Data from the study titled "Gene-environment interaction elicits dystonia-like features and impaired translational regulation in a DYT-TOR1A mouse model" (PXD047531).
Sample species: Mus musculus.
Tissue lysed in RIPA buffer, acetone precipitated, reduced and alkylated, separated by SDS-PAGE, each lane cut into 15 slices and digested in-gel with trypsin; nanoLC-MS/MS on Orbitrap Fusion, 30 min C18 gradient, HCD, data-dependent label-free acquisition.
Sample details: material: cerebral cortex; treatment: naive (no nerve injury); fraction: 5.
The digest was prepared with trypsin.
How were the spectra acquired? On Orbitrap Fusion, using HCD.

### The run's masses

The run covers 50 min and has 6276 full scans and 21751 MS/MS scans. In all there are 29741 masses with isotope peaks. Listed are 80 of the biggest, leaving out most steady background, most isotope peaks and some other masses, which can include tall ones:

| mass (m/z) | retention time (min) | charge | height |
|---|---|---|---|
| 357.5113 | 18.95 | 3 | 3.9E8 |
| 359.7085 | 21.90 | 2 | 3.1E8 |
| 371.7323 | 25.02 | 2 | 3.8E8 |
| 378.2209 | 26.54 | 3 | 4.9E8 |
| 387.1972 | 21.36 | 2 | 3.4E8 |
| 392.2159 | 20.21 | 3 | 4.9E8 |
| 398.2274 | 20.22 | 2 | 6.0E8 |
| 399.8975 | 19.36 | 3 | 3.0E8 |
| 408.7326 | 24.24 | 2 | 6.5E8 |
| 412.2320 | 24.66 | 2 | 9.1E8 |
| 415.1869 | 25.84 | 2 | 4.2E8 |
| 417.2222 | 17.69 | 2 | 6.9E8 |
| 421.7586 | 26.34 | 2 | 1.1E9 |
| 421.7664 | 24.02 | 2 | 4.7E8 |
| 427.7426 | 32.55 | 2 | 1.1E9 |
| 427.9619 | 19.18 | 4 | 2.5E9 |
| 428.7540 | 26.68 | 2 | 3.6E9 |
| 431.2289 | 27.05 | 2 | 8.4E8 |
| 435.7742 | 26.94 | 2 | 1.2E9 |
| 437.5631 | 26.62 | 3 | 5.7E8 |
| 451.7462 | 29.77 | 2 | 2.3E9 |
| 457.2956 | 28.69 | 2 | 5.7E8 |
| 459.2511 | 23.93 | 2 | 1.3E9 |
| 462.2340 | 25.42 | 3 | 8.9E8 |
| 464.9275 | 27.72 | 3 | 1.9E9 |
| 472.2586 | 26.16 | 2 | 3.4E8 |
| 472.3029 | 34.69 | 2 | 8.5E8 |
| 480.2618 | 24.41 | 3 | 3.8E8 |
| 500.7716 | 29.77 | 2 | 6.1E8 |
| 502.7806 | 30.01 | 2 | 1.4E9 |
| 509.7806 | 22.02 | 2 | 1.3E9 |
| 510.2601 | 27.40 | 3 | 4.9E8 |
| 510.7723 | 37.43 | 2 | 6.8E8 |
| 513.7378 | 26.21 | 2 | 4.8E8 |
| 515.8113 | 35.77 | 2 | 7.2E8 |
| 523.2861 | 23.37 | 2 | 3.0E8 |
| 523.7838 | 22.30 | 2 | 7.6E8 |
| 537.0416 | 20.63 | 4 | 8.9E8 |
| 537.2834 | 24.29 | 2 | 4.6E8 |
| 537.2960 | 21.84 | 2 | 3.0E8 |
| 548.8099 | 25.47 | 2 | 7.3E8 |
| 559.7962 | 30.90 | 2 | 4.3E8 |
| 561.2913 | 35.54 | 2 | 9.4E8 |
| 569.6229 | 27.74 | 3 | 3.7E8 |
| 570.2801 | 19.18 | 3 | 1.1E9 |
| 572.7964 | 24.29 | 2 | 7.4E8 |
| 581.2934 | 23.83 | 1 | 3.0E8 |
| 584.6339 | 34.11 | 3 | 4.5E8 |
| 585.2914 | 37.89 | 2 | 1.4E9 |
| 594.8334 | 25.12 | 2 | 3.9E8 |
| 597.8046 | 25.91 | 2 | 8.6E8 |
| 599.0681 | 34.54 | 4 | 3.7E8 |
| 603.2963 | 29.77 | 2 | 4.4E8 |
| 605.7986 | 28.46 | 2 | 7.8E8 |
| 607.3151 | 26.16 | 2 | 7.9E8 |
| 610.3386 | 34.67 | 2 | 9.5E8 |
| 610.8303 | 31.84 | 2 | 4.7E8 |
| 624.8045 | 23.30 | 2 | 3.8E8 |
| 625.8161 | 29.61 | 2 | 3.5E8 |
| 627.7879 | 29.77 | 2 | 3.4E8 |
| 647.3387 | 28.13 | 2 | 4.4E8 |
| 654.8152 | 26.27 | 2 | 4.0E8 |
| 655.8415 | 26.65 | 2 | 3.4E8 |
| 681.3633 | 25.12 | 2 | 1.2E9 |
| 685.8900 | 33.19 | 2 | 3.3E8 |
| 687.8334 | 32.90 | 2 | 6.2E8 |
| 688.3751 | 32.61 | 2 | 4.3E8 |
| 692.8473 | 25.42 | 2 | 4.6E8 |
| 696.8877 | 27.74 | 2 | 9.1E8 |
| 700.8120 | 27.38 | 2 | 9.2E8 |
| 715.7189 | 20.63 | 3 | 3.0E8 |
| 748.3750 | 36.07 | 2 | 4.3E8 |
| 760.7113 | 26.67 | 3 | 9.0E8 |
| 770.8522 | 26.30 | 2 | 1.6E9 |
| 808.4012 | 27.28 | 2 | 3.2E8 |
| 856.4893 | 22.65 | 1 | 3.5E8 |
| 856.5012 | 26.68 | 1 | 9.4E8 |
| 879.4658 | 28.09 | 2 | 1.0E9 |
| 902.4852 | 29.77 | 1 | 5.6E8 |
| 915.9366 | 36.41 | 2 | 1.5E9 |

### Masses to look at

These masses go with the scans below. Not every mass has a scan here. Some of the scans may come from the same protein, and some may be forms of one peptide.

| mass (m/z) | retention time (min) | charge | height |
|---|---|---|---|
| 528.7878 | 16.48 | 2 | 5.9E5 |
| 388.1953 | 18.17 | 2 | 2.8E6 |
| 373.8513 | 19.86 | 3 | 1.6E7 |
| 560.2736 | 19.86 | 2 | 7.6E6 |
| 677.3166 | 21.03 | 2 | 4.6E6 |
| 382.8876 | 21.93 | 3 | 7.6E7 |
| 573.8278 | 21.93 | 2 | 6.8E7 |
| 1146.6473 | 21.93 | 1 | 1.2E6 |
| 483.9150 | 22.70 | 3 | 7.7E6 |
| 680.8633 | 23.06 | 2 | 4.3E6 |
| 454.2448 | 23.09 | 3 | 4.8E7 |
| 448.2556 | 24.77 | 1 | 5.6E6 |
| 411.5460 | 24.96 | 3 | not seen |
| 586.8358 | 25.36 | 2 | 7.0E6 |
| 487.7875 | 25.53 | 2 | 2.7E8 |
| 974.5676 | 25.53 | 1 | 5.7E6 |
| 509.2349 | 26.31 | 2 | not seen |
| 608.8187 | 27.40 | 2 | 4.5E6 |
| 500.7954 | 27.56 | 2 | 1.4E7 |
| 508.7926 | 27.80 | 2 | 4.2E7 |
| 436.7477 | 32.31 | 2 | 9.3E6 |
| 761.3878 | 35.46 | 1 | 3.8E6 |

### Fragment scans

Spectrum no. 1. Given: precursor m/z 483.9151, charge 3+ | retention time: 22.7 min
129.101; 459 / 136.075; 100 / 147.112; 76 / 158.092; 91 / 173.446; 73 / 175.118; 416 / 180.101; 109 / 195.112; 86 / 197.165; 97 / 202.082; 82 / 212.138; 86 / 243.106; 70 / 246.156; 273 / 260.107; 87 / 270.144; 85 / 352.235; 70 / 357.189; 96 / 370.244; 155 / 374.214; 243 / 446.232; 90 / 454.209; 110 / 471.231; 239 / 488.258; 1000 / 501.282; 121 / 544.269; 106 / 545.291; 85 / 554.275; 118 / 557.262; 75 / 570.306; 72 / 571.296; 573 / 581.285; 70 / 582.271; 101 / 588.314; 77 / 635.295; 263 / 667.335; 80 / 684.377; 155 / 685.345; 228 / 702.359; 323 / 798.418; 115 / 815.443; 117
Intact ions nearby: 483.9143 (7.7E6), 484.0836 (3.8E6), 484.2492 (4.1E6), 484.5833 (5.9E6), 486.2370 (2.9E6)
Marked peaks: 175.118 -> y1+, 246.156 -> y2+, 374.214 -> y3+, 488.258 -> y4+, 635.295 -> y5+, 370.244 -> b3+, 501.282 -> b4+, 588.314 -> b5+, 702.359 -> b6+, 815.443 -> b7+, 158.092 -> y1-NH3+, 357.189 -> y3-NH3+, 471.231 -> y4-NH3+, 684.377 -> y6-CH4SO+, 352.235 -> b3-H2O+, 570.306 -> b5-H2O+, 571.296 -> b5-NH3+, 798.418 -> b7-NH3+, 202.082 -> SN internal, 260.107 -> QM internal
Proposed peptides:
  KIQMSNLM[+15.9949]NQAR	firm
From: V-type proton ATPase subunit E 1 (Atp6v1e1, P50518)

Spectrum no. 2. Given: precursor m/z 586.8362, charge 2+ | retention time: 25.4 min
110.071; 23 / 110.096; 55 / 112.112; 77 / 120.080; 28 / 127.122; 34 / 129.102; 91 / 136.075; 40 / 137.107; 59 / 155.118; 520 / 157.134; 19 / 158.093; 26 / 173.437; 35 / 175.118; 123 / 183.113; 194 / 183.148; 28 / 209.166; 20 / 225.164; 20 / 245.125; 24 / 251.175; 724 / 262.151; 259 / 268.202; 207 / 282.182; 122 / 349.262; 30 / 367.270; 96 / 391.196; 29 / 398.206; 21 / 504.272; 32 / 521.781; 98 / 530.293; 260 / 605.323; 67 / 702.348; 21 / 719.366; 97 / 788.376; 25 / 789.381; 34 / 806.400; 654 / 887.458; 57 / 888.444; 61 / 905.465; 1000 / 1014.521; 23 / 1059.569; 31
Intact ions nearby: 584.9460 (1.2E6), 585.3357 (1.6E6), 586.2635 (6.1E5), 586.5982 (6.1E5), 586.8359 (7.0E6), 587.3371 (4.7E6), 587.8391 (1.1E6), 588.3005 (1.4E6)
Marked peaks: no ion series assigned
Proposed peptides: no confident match

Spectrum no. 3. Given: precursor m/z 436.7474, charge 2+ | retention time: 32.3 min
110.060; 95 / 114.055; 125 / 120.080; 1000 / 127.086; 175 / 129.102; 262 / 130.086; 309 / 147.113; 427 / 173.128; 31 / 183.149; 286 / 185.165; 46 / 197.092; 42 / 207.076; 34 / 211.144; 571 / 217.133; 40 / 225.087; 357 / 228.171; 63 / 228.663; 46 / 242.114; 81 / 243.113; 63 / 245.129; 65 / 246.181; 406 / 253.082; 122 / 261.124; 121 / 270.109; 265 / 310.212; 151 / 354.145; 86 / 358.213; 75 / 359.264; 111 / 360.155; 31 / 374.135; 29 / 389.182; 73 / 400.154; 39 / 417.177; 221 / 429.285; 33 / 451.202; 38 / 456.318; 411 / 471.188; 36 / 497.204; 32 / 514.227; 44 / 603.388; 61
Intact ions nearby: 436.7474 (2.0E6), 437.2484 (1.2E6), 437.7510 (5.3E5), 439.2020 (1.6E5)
Marked peaks: 147.113 -> y1+, 246.181 -> y2+, 359.264 -> y3+, 456.318 -> y4+, 228.663 -> y4++, 603.388 -> y5+, 270.109 -> b2+, 417.177 -> b3+, 514.227 -> b4+, 129.102 -> y1-H2O+, 130.086 -> y1-NH3+, 228.171 -> y2-H2O+, 253.082 -> b2-NH3+, 400.154 -> b3-NH3+, 497.204 -> b4-NH3+, 127.086 -> a1+, 242.114 -> a2+, 389.182 -> a3+, 183.149 -> PL-CO internal, 211.144 -> PL internal, 217.133 -> FP-CO internal, 245.129 -> FP internal, 310.212 -> PLV internal, 358.213 -> FPL internal, 360.155 -> DFP internal, 120.080 -> imm. F
Proposed peptides:
  [+26.0157]-QDFPLVK	good
From: V-type proton ATPase subunit E 1 (Atp6v1e1, P50518)

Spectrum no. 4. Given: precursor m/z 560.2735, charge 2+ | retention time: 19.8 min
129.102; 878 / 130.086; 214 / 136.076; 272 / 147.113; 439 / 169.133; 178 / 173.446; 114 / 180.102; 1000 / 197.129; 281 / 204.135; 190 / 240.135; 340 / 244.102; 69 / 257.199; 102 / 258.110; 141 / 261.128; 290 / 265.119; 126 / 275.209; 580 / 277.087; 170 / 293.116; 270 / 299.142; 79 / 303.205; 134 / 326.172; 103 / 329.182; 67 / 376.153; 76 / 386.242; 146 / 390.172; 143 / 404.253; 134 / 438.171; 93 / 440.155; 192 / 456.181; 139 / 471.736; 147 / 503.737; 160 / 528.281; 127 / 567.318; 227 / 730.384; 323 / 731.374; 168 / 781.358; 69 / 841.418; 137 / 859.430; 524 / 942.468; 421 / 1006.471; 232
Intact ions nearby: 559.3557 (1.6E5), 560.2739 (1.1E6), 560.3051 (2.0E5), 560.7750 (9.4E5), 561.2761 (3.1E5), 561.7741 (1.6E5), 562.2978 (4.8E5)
Marked peaks: 147.113 -> y1+, 275.209 -> y2+, 404.253 -> y3+, 567.318 -> y4+, 730.384 -> y5+, 859.430 -> y6+, 1006.471 -> y7+, 503.737 -> y7++, 261.128 -> b2+, 390.172 -> b3+, 129.102 -> y1-H2O+, 130.086 -> y1-NH3+, 257.199 -> y2-H2O+, 386.242 -> y3-H2O+, 841.418 -> y6-H2O+, 942.468 -> y7-CH4SO+, 471.736 -> y7-CH4SO++, 197.129 -> b2-CH4SO+, 326.172 -> b3-CH4SO+, 528.281 -> precursor-CH4SO++, 265.119 -> EY-CO internal, 277.087 -> M[+15.9949]E internal, 293.116 -> EY internal, 438.171 -> EYY-H2O internal, 440.155 -> M[+15.9949]EY internal, 456.181 -> EYY internal, 136.076 -> imm. Y
Proposed peptides:
  IM[+15.9949]EYYEKK	firm
From: V-type proton ATPase subunit E 1 (Atp6v1e1, P50518)

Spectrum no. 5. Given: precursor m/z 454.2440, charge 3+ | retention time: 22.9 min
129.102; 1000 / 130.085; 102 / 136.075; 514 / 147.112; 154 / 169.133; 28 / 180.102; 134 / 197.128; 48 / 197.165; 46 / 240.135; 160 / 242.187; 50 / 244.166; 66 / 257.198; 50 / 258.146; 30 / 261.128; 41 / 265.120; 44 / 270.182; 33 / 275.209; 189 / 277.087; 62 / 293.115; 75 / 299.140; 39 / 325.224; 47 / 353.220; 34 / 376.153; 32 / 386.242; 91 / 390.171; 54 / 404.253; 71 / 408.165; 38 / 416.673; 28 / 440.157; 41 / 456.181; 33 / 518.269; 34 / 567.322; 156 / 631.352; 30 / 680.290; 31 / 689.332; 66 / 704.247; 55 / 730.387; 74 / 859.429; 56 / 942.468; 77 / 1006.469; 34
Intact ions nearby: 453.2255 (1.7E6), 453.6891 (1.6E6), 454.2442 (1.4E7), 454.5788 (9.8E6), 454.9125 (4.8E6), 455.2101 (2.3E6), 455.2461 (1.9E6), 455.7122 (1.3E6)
Compared with scan 4, this peptide measures about 241.18 Da heavier. Recurring here: that scan's y1+, y2+, y3+, y4+, y5+, y6+ and y7+. Shifted by that mass: scan 4's b3+ to 631.352 (b5+ here).
Marked peaks: 147.112 -> y1+, 275.209 -> y2+, 404.253 -> y3+, 567.322 -> y4+, 730.387 -> y5+, 859.429 -> y6+, 1006.469 -> y7+, 242.187 -> b2+, 631.352 -> b5+, 129.102 -> y1-H2O+, 130.085 -> y1-NH3+, 257.198 -> y2-H2O+, 386.242 -> y3-H2O+, 942.468 -> y7-CH4SO+, 169.133 -> b3-H2O++, 390.171 -> IM[+15.9949]E internal, 456.181 -> EYY internal, 518.269 -> KIM[+15.9949]E internal, 136.075 -> imm. Y
Proposed peptides:
  LKIM[+15.9949]EYYEKK	firm
From: V-type proton ATPase subunit E 1 (Atp6v1e1, P50518)

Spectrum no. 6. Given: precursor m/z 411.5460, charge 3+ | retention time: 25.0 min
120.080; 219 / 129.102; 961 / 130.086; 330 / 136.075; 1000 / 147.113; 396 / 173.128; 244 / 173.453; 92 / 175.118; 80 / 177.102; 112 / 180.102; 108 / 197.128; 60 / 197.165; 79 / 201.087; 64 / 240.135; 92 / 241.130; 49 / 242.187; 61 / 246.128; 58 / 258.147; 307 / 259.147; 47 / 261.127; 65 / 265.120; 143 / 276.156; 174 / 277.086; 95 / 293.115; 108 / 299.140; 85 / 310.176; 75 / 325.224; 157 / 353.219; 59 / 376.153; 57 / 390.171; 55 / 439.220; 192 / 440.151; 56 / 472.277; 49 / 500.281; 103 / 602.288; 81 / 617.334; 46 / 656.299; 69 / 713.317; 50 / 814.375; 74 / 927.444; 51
Compared with scan 5, the neutral mass is about 128.09 Da lighter. Recurring here: that scan's b2+ and y1+. Moved by the same mass: that scan's y3+ to 276.156 (y2+ here), y4+ to 439.220 (y3+ here), y5+ to 602.288 (y4+ here).
Marked peaks: 147.113 -> y1+, 276.156 -> y2+, 439.220 -> y3+, 602.288 -> y4+, 242.187 -> b2+, 129.102 -> y1-H2O+, 130.086 -> y1-NH3+, 258.147 -> y2-H2O+, 713.317 -> y5-H2O+, 927.444 -> y7-CH4SO+, 261.127 -> IM[+15.9949] internal, 265.120 -> EY-CO internal, 277.086 -> M[+15.9949]E internal, 293.115 -> EY internal, 390.171 -> IM[+15.9949]E internal, 440.151 -> M[+15.9949]EY internal, 136.075 -> imm. Y
Proposed peptides:
  LKIM[+15.9949]EYYEK	firm
From: V-type proton ATPase subunit E 1 (Atp6v1e1, P50518)

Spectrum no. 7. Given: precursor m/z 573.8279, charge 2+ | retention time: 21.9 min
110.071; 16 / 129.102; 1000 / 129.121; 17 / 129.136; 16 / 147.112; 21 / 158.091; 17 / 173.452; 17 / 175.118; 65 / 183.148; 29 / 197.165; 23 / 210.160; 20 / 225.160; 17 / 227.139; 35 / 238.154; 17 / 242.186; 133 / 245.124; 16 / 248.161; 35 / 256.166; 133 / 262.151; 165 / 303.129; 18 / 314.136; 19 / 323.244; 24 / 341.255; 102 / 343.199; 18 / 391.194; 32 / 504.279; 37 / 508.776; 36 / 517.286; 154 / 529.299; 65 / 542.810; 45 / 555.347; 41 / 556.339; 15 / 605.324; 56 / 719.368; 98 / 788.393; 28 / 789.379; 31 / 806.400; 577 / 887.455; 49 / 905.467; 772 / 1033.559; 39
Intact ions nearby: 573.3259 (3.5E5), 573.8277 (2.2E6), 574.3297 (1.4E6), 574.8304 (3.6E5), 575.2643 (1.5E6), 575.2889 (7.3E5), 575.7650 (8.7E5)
Marked peaks: 175.118 -> y1+, 262.151 -> y2+, 391.194 -> y3+, 504.279 -> y4+, 605.324 -> y5+, 719.368 -> y6+, 806.400 -> y7+, 905.467 -> y8+, 1033.559 -> y9+, 517.286 -> y9++, 242.186 -> b2+, 341.255 -> b3+, 158.091 -> y1-NH3+, 245.124 -> y2-NH3+, 788.393 -> y7-H2O+, 789.379 -> y7-NH3+, 887.455 -> y8-H2O+, 508.776 -> y9-NH3++, 225.160 -> b2-NH3+, 323.244 -> b3-H2O+, 303.129 -> SNT internal
Proposed peptides:
  IKVSNTLESR	firm
From: V-type proton ATPase subunit E 1 (Atp6v1e1, P50518) (or a close relative)

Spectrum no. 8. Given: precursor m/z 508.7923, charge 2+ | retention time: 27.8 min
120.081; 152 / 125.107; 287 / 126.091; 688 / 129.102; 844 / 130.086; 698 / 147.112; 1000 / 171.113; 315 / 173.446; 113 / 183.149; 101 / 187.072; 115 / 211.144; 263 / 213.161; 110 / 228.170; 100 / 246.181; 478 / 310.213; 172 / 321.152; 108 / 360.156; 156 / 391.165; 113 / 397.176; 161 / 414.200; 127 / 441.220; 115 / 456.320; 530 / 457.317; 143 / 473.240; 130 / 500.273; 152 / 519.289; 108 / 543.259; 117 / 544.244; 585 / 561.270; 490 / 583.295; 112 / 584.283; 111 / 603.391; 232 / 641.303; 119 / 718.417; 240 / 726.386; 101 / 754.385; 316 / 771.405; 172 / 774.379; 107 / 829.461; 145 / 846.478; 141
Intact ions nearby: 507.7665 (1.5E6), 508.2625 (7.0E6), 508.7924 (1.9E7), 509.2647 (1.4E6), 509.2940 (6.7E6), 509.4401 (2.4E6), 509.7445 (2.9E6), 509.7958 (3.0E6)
Relative to scan 3, this peptide measures about 144.09 Da heavier. Shared peaks include that scan's y1+, y2+, y4+ and y5+. Shifted by that mass: that scan's b2+ to 414.200 (b3+ here), b3+ to 561.270 (b4+ here).
Marked peaks: 147.112 -> y1+, 246.181 -> y2+, 456.320 -> y4+, 603.391 -> y5+, 718.417 -> y6+, 846.478 -> y7+, 171.113 -> b1+, 414.200 -> b3+, 561.270 -> b4+, 771.405 -> b6+, 129.102 -> y1-H2O+, 130.086 -> y1-NH3+, 228.170 -> y2-H2O+, 829.461 -> y7-NH3+, 397.176 -> b3-NH3+, 543.259 -> b4-H2O+, 544.244 -> b4-NH3+, 641.303 -> b5-NH3+, 321.152 -> b5-NH3++, 754.385 -> b6-NH3+, 500.273 -> precursor-NH3++, 183.149 -> PL-CO internal, 211.144 -> PL internal, 213.161 -> LV internal, 310.213 -> PLV internal, 360.156 -> DFP internal, 391.165 -> QDF internal, 473.240 -> DFPL internal, 120.081 -> imm. F
Proposed peptides:
  [+42.0106]-KQDFPLVK	firm
From: V-type proton ATPase subunit E 1 (Atp6v1e1, P50518)

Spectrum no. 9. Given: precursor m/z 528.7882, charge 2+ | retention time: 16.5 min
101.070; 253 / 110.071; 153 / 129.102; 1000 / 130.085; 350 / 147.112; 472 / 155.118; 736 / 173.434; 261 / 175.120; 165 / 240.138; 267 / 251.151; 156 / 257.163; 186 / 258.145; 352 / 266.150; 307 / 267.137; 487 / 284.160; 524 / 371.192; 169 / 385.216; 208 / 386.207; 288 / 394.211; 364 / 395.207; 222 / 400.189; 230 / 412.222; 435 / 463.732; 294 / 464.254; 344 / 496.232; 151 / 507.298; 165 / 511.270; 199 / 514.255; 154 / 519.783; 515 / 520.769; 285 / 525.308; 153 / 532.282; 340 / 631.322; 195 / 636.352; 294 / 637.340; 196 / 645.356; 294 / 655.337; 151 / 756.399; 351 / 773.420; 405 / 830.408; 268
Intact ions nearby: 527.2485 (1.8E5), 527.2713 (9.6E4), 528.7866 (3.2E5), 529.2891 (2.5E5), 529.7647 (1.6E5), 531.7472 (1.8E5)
Marked peaks: 147.112 -> y1+, 532.282 -> y4+, 645.356 -> y5+, 773.420 -> y6+, 284.160 -> b2+, 412.222 -> b3+, 525.308 -> b4+, 129.102 -> y1-H2O+, 130.085 -> y1-NH3+, 257.163 -> y2-H2O+, 258.145 -> y2-NH3+, 386.207 -> y3-NH3+, 514.255 -> y4-H2O+, 756.399 -> y6-NH3+, 266.150 -> b2-H2O+, 267.137 -> b2-NH3+, 394.211 -> b3-H2O+, 507.298 -> b4-H2O+, 519.783 -> precursor-H2O++, 101.070 -> imm. Q
Proposed peptides:
  [+26.0157]-EKQIEQQK	good
From: V-type proton ATPase subunit E 1 (Atp6v1e1, P50518) (or a close relative)

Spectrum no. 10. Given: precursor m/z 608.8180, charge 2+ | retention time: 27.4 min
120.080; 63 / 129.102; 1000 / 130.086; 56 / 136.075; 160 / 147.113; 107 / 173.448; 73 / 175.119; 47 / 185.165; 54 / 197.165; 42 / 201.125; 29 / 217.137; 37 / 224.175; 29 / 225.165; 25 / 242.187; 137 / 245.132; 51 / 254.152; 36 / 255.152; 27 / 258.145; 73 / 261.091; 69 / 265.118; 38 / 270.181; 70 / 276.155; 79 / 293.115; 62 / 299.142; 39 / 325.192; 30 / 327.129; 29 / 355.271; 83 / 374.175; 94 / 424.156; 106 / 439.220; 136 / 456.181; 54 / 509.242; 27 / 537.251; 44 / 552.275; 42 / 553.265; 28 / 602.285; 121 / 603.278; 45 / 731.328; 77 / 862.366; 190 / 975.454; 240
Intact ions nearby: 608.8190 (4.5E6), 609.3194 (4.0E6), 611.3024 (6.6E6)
Against scan 6, the neutral mass is about 15.99 Da lighter. The peaks in common include that scan's b2+, y1+, y2+, y3+ and y4+.
Marked peaks: 147.113 -> y1+, 276.155 -> y2+, 439.220 -> y3+, 602.285 -> y4+, 731.328 -> y5+, 862.366 -> y6+, 975.454 -> y7+, 552.275 -> y8++, 242.187 -> b2+, 355.271 -> b3+, 129.102 -> y1-H2O+, 130.086 -> y1-NH3+, 258.145 -> y2-H2O+, 224.175 -> b2-H2O+, 217.137 -> IM-CO internal, 245.132 -> IM internal, 261.091 -> ME internal, 265.118 -> EY-CO internal, 293.115 -> EY internal, 374.175 -> IME internal, 424.156 -> MEY internal, 136.075 -> imm. Y
Proposed peptides:
  LKIMEYYEK	firm
From: V-type proton ATPase subunit E 1 (Atp6v1e1, P50518)

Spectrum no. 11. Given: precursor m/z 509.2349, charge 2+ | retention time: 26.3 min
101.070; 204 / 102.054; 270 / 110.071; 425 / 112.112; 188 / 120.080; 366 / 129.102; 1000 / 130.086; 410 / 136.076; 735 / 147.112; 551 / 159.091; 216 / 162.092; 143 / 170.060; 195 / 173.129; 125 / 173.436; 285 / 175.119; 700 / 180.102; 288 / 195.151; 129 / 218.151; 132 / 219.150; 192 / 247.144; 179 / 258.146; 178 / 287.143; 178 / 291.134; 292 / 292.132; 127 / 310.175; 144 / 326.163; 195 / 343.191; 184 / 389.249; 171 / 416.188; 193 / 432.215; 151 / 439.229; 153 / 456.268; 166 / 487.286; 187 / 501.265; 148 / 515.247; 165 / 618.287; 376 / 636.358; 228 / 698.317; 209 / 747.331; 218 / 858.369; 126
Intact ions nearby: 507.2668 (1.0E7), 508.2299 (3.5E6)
Marked peaks: 147.112 -> y1+, 287.143 -> b2+, 416.188 -> b3+, 129.102 -> y1-H2O+, 130.086 -> y1-NH3+, 258.146 -> y2-H2O+, 102.054 -> imm. E, 136.076 -> imm. Y
Proposed peptides:
  [+42.0106]-IMEYYEK	good
From: V-type proton ATPase subunit E 1 (Atp6v1e1, P50518)

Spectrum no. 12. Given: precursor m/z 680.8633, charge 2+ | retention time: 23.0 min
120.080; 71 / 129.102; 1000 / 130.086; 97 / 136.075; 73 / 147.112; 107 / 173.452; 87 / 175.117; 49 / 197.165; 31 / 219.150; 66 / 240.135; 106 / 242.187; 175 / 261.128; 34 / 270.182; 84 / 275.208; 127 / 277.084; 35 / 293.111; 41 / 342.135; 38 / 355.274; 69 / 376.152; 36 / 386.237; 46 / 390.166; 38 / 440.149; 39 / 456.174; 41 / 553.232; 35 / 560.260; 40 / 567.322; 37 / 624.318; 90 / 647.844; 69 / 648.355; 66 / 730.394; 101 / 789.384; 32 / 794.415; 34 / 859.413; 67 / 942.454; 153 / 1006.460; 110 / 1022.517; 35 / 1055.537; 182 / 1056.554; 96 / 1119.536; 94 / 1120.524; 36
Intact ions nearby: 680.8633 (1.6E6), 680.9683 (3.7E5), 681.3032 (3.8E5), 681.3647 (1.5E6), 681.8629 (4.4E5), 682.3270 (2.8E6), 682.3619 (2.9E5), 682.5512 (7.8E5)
Same neutral mass as scan 5, at another charge and at about the same time. Shared peaks include that scan's b2+, y1+, y2+, y4+, y6+ and y7+.
Marked peaks: 147.112 -> y1+, 275.208 -> y2+, 567.322 -> y4+, 859.413 -> y6+, 1006.460 -> y7+, 1119.536 -> y8+, 624.318 -> y9++, 242.187 -> b2+, 355.274 -> b3+, 794.415 -> b6+, 129.102 -> y1-H2O+, 130.086 -> y1-NH3+, 386.237 -> y3-H2O+, 942.454 -> y7-CH4SO+, 1055.537 -> y8-CH4SO+, 1022.517 -> b8-CH4SO+, 440.149 -> M[+15.9949]EY internal, 456.174 -> EYY internal, 553.232 -> IM[+15.9949]EY internal, 136.075 -> imm. Y
Proposed peptides:
  LKIM[+15.9949]EYYEKK	firm
From: V-type proton ATPase subunit E 1 (Atp6v1e1, P50518)

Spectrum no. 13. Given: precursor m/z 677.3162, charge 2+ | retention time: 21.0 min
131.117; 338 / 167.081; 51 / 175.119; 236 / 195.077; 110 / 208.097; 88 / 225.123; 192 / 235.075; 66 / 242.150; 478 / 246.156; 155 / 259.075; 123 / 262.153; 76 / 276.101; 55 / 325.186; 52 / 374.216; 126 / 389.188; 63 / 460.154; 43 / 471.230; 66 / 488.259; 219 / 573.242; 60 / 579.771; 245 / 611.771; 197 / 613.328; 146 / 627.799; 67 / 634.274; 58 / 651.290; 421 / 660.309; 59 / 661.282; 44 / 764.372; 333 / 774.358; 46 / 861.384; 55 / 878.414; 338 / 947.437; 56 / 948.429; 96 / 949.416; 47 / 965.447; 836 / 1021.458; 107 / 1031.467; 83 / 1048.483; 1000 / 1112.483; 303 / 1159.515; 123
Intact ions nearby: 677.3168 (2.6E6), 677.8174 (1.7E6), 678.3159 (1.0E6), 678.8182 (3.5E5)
Against scan 1, the neutral mass is about 96.11 Da lighter. Shared peaks include scan 1's y1+, y2+, y3+ and y4+.
Marked peaks: 175.119 -> y1+, 246.156 -> y2+, 374.216 -> y3+, 488.259 -> y4+, 651.290 -> y5+, 764.372 -> y6+, 878.414 -> y7+, 965.447 -> y8+, 1112.483 -> y9+, 242.150 -> b2+, 389.188 -> b3+, 471.230 -> y4-NH3+, 861.384 -> y7-NH3+, 947.437 -> y8-H2O+, 948.429 -> y8-NH3+, 1048.483 -> y9-CH4SO+, 611.771 -> y10-H2O++, 225.123 -> b2-NH3+, 325.186 -> b3-CH4SO+, 235.075 -> M[+15.9949]S internal, 276.101 -> QM[+15.9949] internal
Proposed peptides:
  IQM[+15.9949]SNLM[+31.9898]NQAR	good
From: V-type proton ATPase subunit E 1 (Atp6v1e1, P50518)

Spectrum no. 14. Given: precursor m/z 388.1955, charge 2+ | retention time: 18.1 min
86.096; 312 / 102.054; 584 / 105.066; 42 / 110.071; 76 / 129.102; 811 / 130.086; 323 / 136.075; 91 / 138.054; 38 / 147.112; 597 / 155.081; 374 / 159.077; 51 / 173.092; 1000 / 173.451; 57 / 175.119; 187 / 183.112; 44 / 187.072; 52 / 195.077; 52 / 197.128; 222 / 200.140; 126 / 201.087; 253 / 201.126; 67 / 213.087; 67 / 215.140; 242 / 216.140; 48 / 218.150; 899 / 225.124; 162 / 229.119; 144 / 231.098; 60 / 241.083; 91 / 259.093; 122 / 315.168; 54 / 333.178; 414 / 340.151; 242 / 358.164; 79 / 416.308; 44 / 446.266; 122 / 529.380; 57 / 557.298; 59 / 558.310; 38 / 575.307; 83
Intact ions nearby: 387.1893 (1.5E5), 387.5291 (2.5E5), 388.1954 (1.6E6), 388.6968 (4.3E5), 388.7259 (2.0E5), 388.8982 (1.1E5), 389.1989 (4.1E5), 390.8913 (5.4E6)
Marked peaks: 147.112 -> y1+, 218.150 -> y2+, 333.178 -> y3+, 446.266 -> y4+, 575.307 -> y5+, 201.087 -> b2+, 129.102 -> y1-H2O+, 130.086 -> y1-NH3+, 200.140 -> y2-H2O+, 201.126 -> y2-NH3+, 315.168 -> y3-H2O+, 557.298 -> y5-H2O+, 173.092 -> a2+, 159.077 -> DA-CO internal, 187.072 -> DA internal, 229.119 -> ID internal, 231.098 -> EE-CO internal, 241.083 -> EE-H2O internal, 259.093 -> EE internal, 340.151 -> EID-H2O internal, 358.164 -> EID internal, 86.096 -> imm. L/I, 102.054 -> imm. E
Proposed peptides:
  AEEIDAK	firm
From: V-type proton ATPase subunit E 1 (Atp6v1e1, P50518) (or a close relative)

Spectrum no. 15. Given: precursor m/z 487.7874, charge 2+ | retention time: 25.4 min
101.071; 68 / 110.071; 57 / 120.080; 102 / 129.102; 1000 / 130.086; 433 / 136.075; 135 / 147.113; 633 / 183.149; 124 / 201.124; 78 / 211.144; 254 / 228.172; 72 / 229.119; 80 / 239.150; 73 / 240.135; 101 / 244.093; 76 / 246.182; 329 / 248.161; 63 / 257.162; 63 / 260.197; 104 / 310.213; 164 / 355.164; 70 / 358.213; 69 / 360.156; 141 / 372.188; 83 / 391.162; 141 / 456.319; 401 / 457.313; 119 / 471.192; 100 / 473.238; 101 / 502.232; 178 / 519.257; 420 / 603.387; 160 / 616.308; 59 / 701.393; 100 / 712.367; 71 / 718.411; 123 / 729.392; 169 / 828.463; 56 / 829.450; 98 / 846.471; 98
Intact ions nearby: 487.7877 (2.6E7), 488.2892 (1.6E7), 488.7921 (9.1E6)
Against scan 8, the neutral mass is about 42.01 Da lighter. Shared peaks include scan 8's y1+, y2+, y4+, y5+, y6+ and y7+. Moved by the same mass: that scan's b3+ to 372.188, b4+ to 519.257, b6+ to 729.392.
Marked peaks: 147.113 -> y1+, 246.182 -> y2+, 456.319 -> y4+, 603.387 -> y5+, 718.411 -> y6+, 846.471 -> y7+, 257.162 -> b2+, 372.188 -> b3+, 519.257 -> b4+, 616.308 -> b5+, 729.392 -> b6+, 828.463 -> b7+, 129.102 -> y1-H2O+, 130.086 -> y1-NH3+, 228.172 -> y2-H2O+, 701.393 -> y6-NH3+, 829.450 -> y7-NH3+, 239.150 -> b2-H2O+, 240.135 -> b2-NH3+, 355.164 -> b3-NH3+, 502.232 -> b4-NH3+, 712.367 -> b6-NH3+, 183.149 -> PL-CO internal, 211.144 -> PL internal, 244.093 -> QD internal, 310.213 -> PLV internal, 358.213 -> FPL internal, 360.156 -> DFP internal, 391.162 -> QDF internal, 473.238 -> DFPL internal, 101.071 -> imm. Q, 120.080 -> imm. F
Proposed peptides:
  KQDFPLVK	firm
From: V-type proton ATPase subunit E 1 (Atp6v1e1, P50518)

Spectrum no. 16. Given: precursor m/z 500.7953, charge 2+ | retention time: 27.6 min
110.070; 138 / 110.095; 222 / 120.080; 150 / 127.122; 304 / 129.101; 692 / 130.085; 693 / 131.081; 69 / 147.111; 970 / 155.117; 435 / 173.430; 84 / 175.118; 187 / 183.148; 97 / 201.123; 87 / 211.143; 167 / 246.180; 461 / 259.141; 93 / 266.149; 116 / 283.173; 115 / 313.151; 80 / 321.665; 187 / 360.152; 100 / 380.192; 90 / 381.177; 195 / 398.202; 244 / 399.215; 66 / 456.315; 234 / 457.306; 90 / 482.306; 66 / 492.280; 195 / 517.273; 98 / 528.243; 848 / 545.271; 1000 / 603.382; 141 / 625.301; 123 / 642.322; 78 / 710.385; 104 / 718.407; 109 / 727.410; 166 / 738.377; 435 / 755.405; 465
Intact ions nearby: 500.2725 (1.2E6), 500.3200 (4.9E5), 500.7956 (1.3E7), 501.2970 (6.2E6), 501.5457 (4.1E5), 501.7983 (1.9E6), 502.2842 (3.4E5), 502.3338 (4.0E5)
Relative to scan 15, the neutral mass is about 26.02 Da heavier. Shared peaks include that scan's y1+, y2+, y4+, y5+ and y6+. Shifted by that mass: scan 15's b2+ to 283.173, b3+ to 398.202, b4+ to 545.271, b5+ to 642.322, b6+ to 755.405.
Marked peaks: 147.111 -> y1+, 246.180 -> y2+, 456.315 -> y4+, 603.382 -> y5+, 718.407 -> y6+, 155.117 -> b1+, 283.173 -> b2+, 398.202 -> b3+, 545.271 -> b4+, 642.322 -> b5+, 321.665 -> b5++, 755.405 -> b6+, 129.101 -> y1-H2O+, 130.085 -> y1-NH3+, 266.149 -> b2-NH3+, 380.192 -> b3-H2O+, 381.177 -> b3-NH3+, 528.243 -> b4-NH3+, 625.301 -> b5-NH3+, 313.151 -> b5-NH3++, 738.377 -> b6-NH3+, 127.122 -> a1+, 517.273 -> a4+, 727.410 -> a6+, 492.280 -> precursor-NH3++, 183.148 -> PL-CO internal, 211.143 -> PL internal, 360.152 -> DFP internal, 120.080 -> imm. F
Proposed peptides:
  [+26.0157]-KQDFPLVK	good
From: V-type proton ATPase subunit E 1 (Atp6v1e1, P50518)

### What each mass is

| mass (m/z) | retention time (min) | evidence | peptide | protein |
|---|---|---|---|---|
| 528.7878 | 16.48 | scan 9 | [+26.0157]-EKQIEQQK | Atp6v1e1 (or a close relative) |
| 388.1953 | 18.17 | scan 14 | AEEIDAK | Atp6v1e1 (or a close relative) |
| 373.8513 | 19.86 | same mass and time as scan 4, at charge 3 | IM[+15.9949]EYYEKK | Atp6v1e1 |
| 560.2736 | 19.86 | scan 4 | IM[+15.9949]EYYEKK | Atp6v1e1 |
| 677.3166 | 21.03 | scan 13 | IQM[+15.9949]SNLM[+31.9898]NQAR | Atp6v1e1 |
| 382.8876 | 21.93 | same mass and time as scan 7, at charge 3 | IKVSNTLESR | Atp6v1e1 (or a close relative) |
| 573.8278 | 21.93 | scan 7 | IKVSNTLESR | Atp6v1e1 (or a close relative) |
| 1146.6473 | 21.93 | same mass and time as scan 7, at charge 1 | IKVSNTLESR | Atp6v1e1 (or a close relative) |
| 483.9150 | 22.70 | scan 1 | KIQMSNLM[+15.9949]NQAR | Atp6v1e1 |
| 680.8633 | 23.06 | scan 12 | LKIM[+15.9949]EYYEKK | Atp6v1e1 |
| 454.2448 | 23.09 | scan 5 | LKIM[+15.9949]EYYEKK | Atp6v1e1 |
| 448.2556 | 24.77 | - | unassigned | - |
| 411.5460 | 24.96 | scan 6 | LKIM[+15.9949]EYYEK | Atp6v1e1 |
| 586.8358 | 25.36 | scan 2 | unassigned | - |
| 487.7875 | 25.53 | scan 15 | KQDFPLVK | Atp6v1e1 |
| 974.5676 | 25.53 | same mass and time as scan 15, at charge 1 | KQDFPLVK | Atp6v1e1 |
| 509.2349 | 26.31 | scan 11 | [+42.0106]-IMEYYEK | Atp6v1e1 |
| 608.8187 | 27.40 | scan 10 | LKIMEYYEK | Atp6v1e1 |
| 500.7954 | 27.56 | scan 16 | [+26.0157]-KQDFPLVK | Atp6v1e1 |
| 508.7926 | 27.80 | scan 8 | [+42.0106]-KQDFPLVK | Atp6v1e1 |
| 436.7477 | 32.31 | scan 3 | [+26.0157]-QDFPLVK | Atp6v1e1 |
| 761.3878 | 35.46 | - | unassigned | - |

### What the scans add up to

- Scans 1, 3, 4, 5, 6, 7, 8, 9, 10, 11, 12, 13, 14, 15 and 16: 11 peptides of V-type proton ATPase subunit E 1 (Atp6v1e1, P50518). These scans cover residues 27-33, 51-80, 138-145 and 190-199 of its 226 residues. 3 of the peptides could also come from a close relative.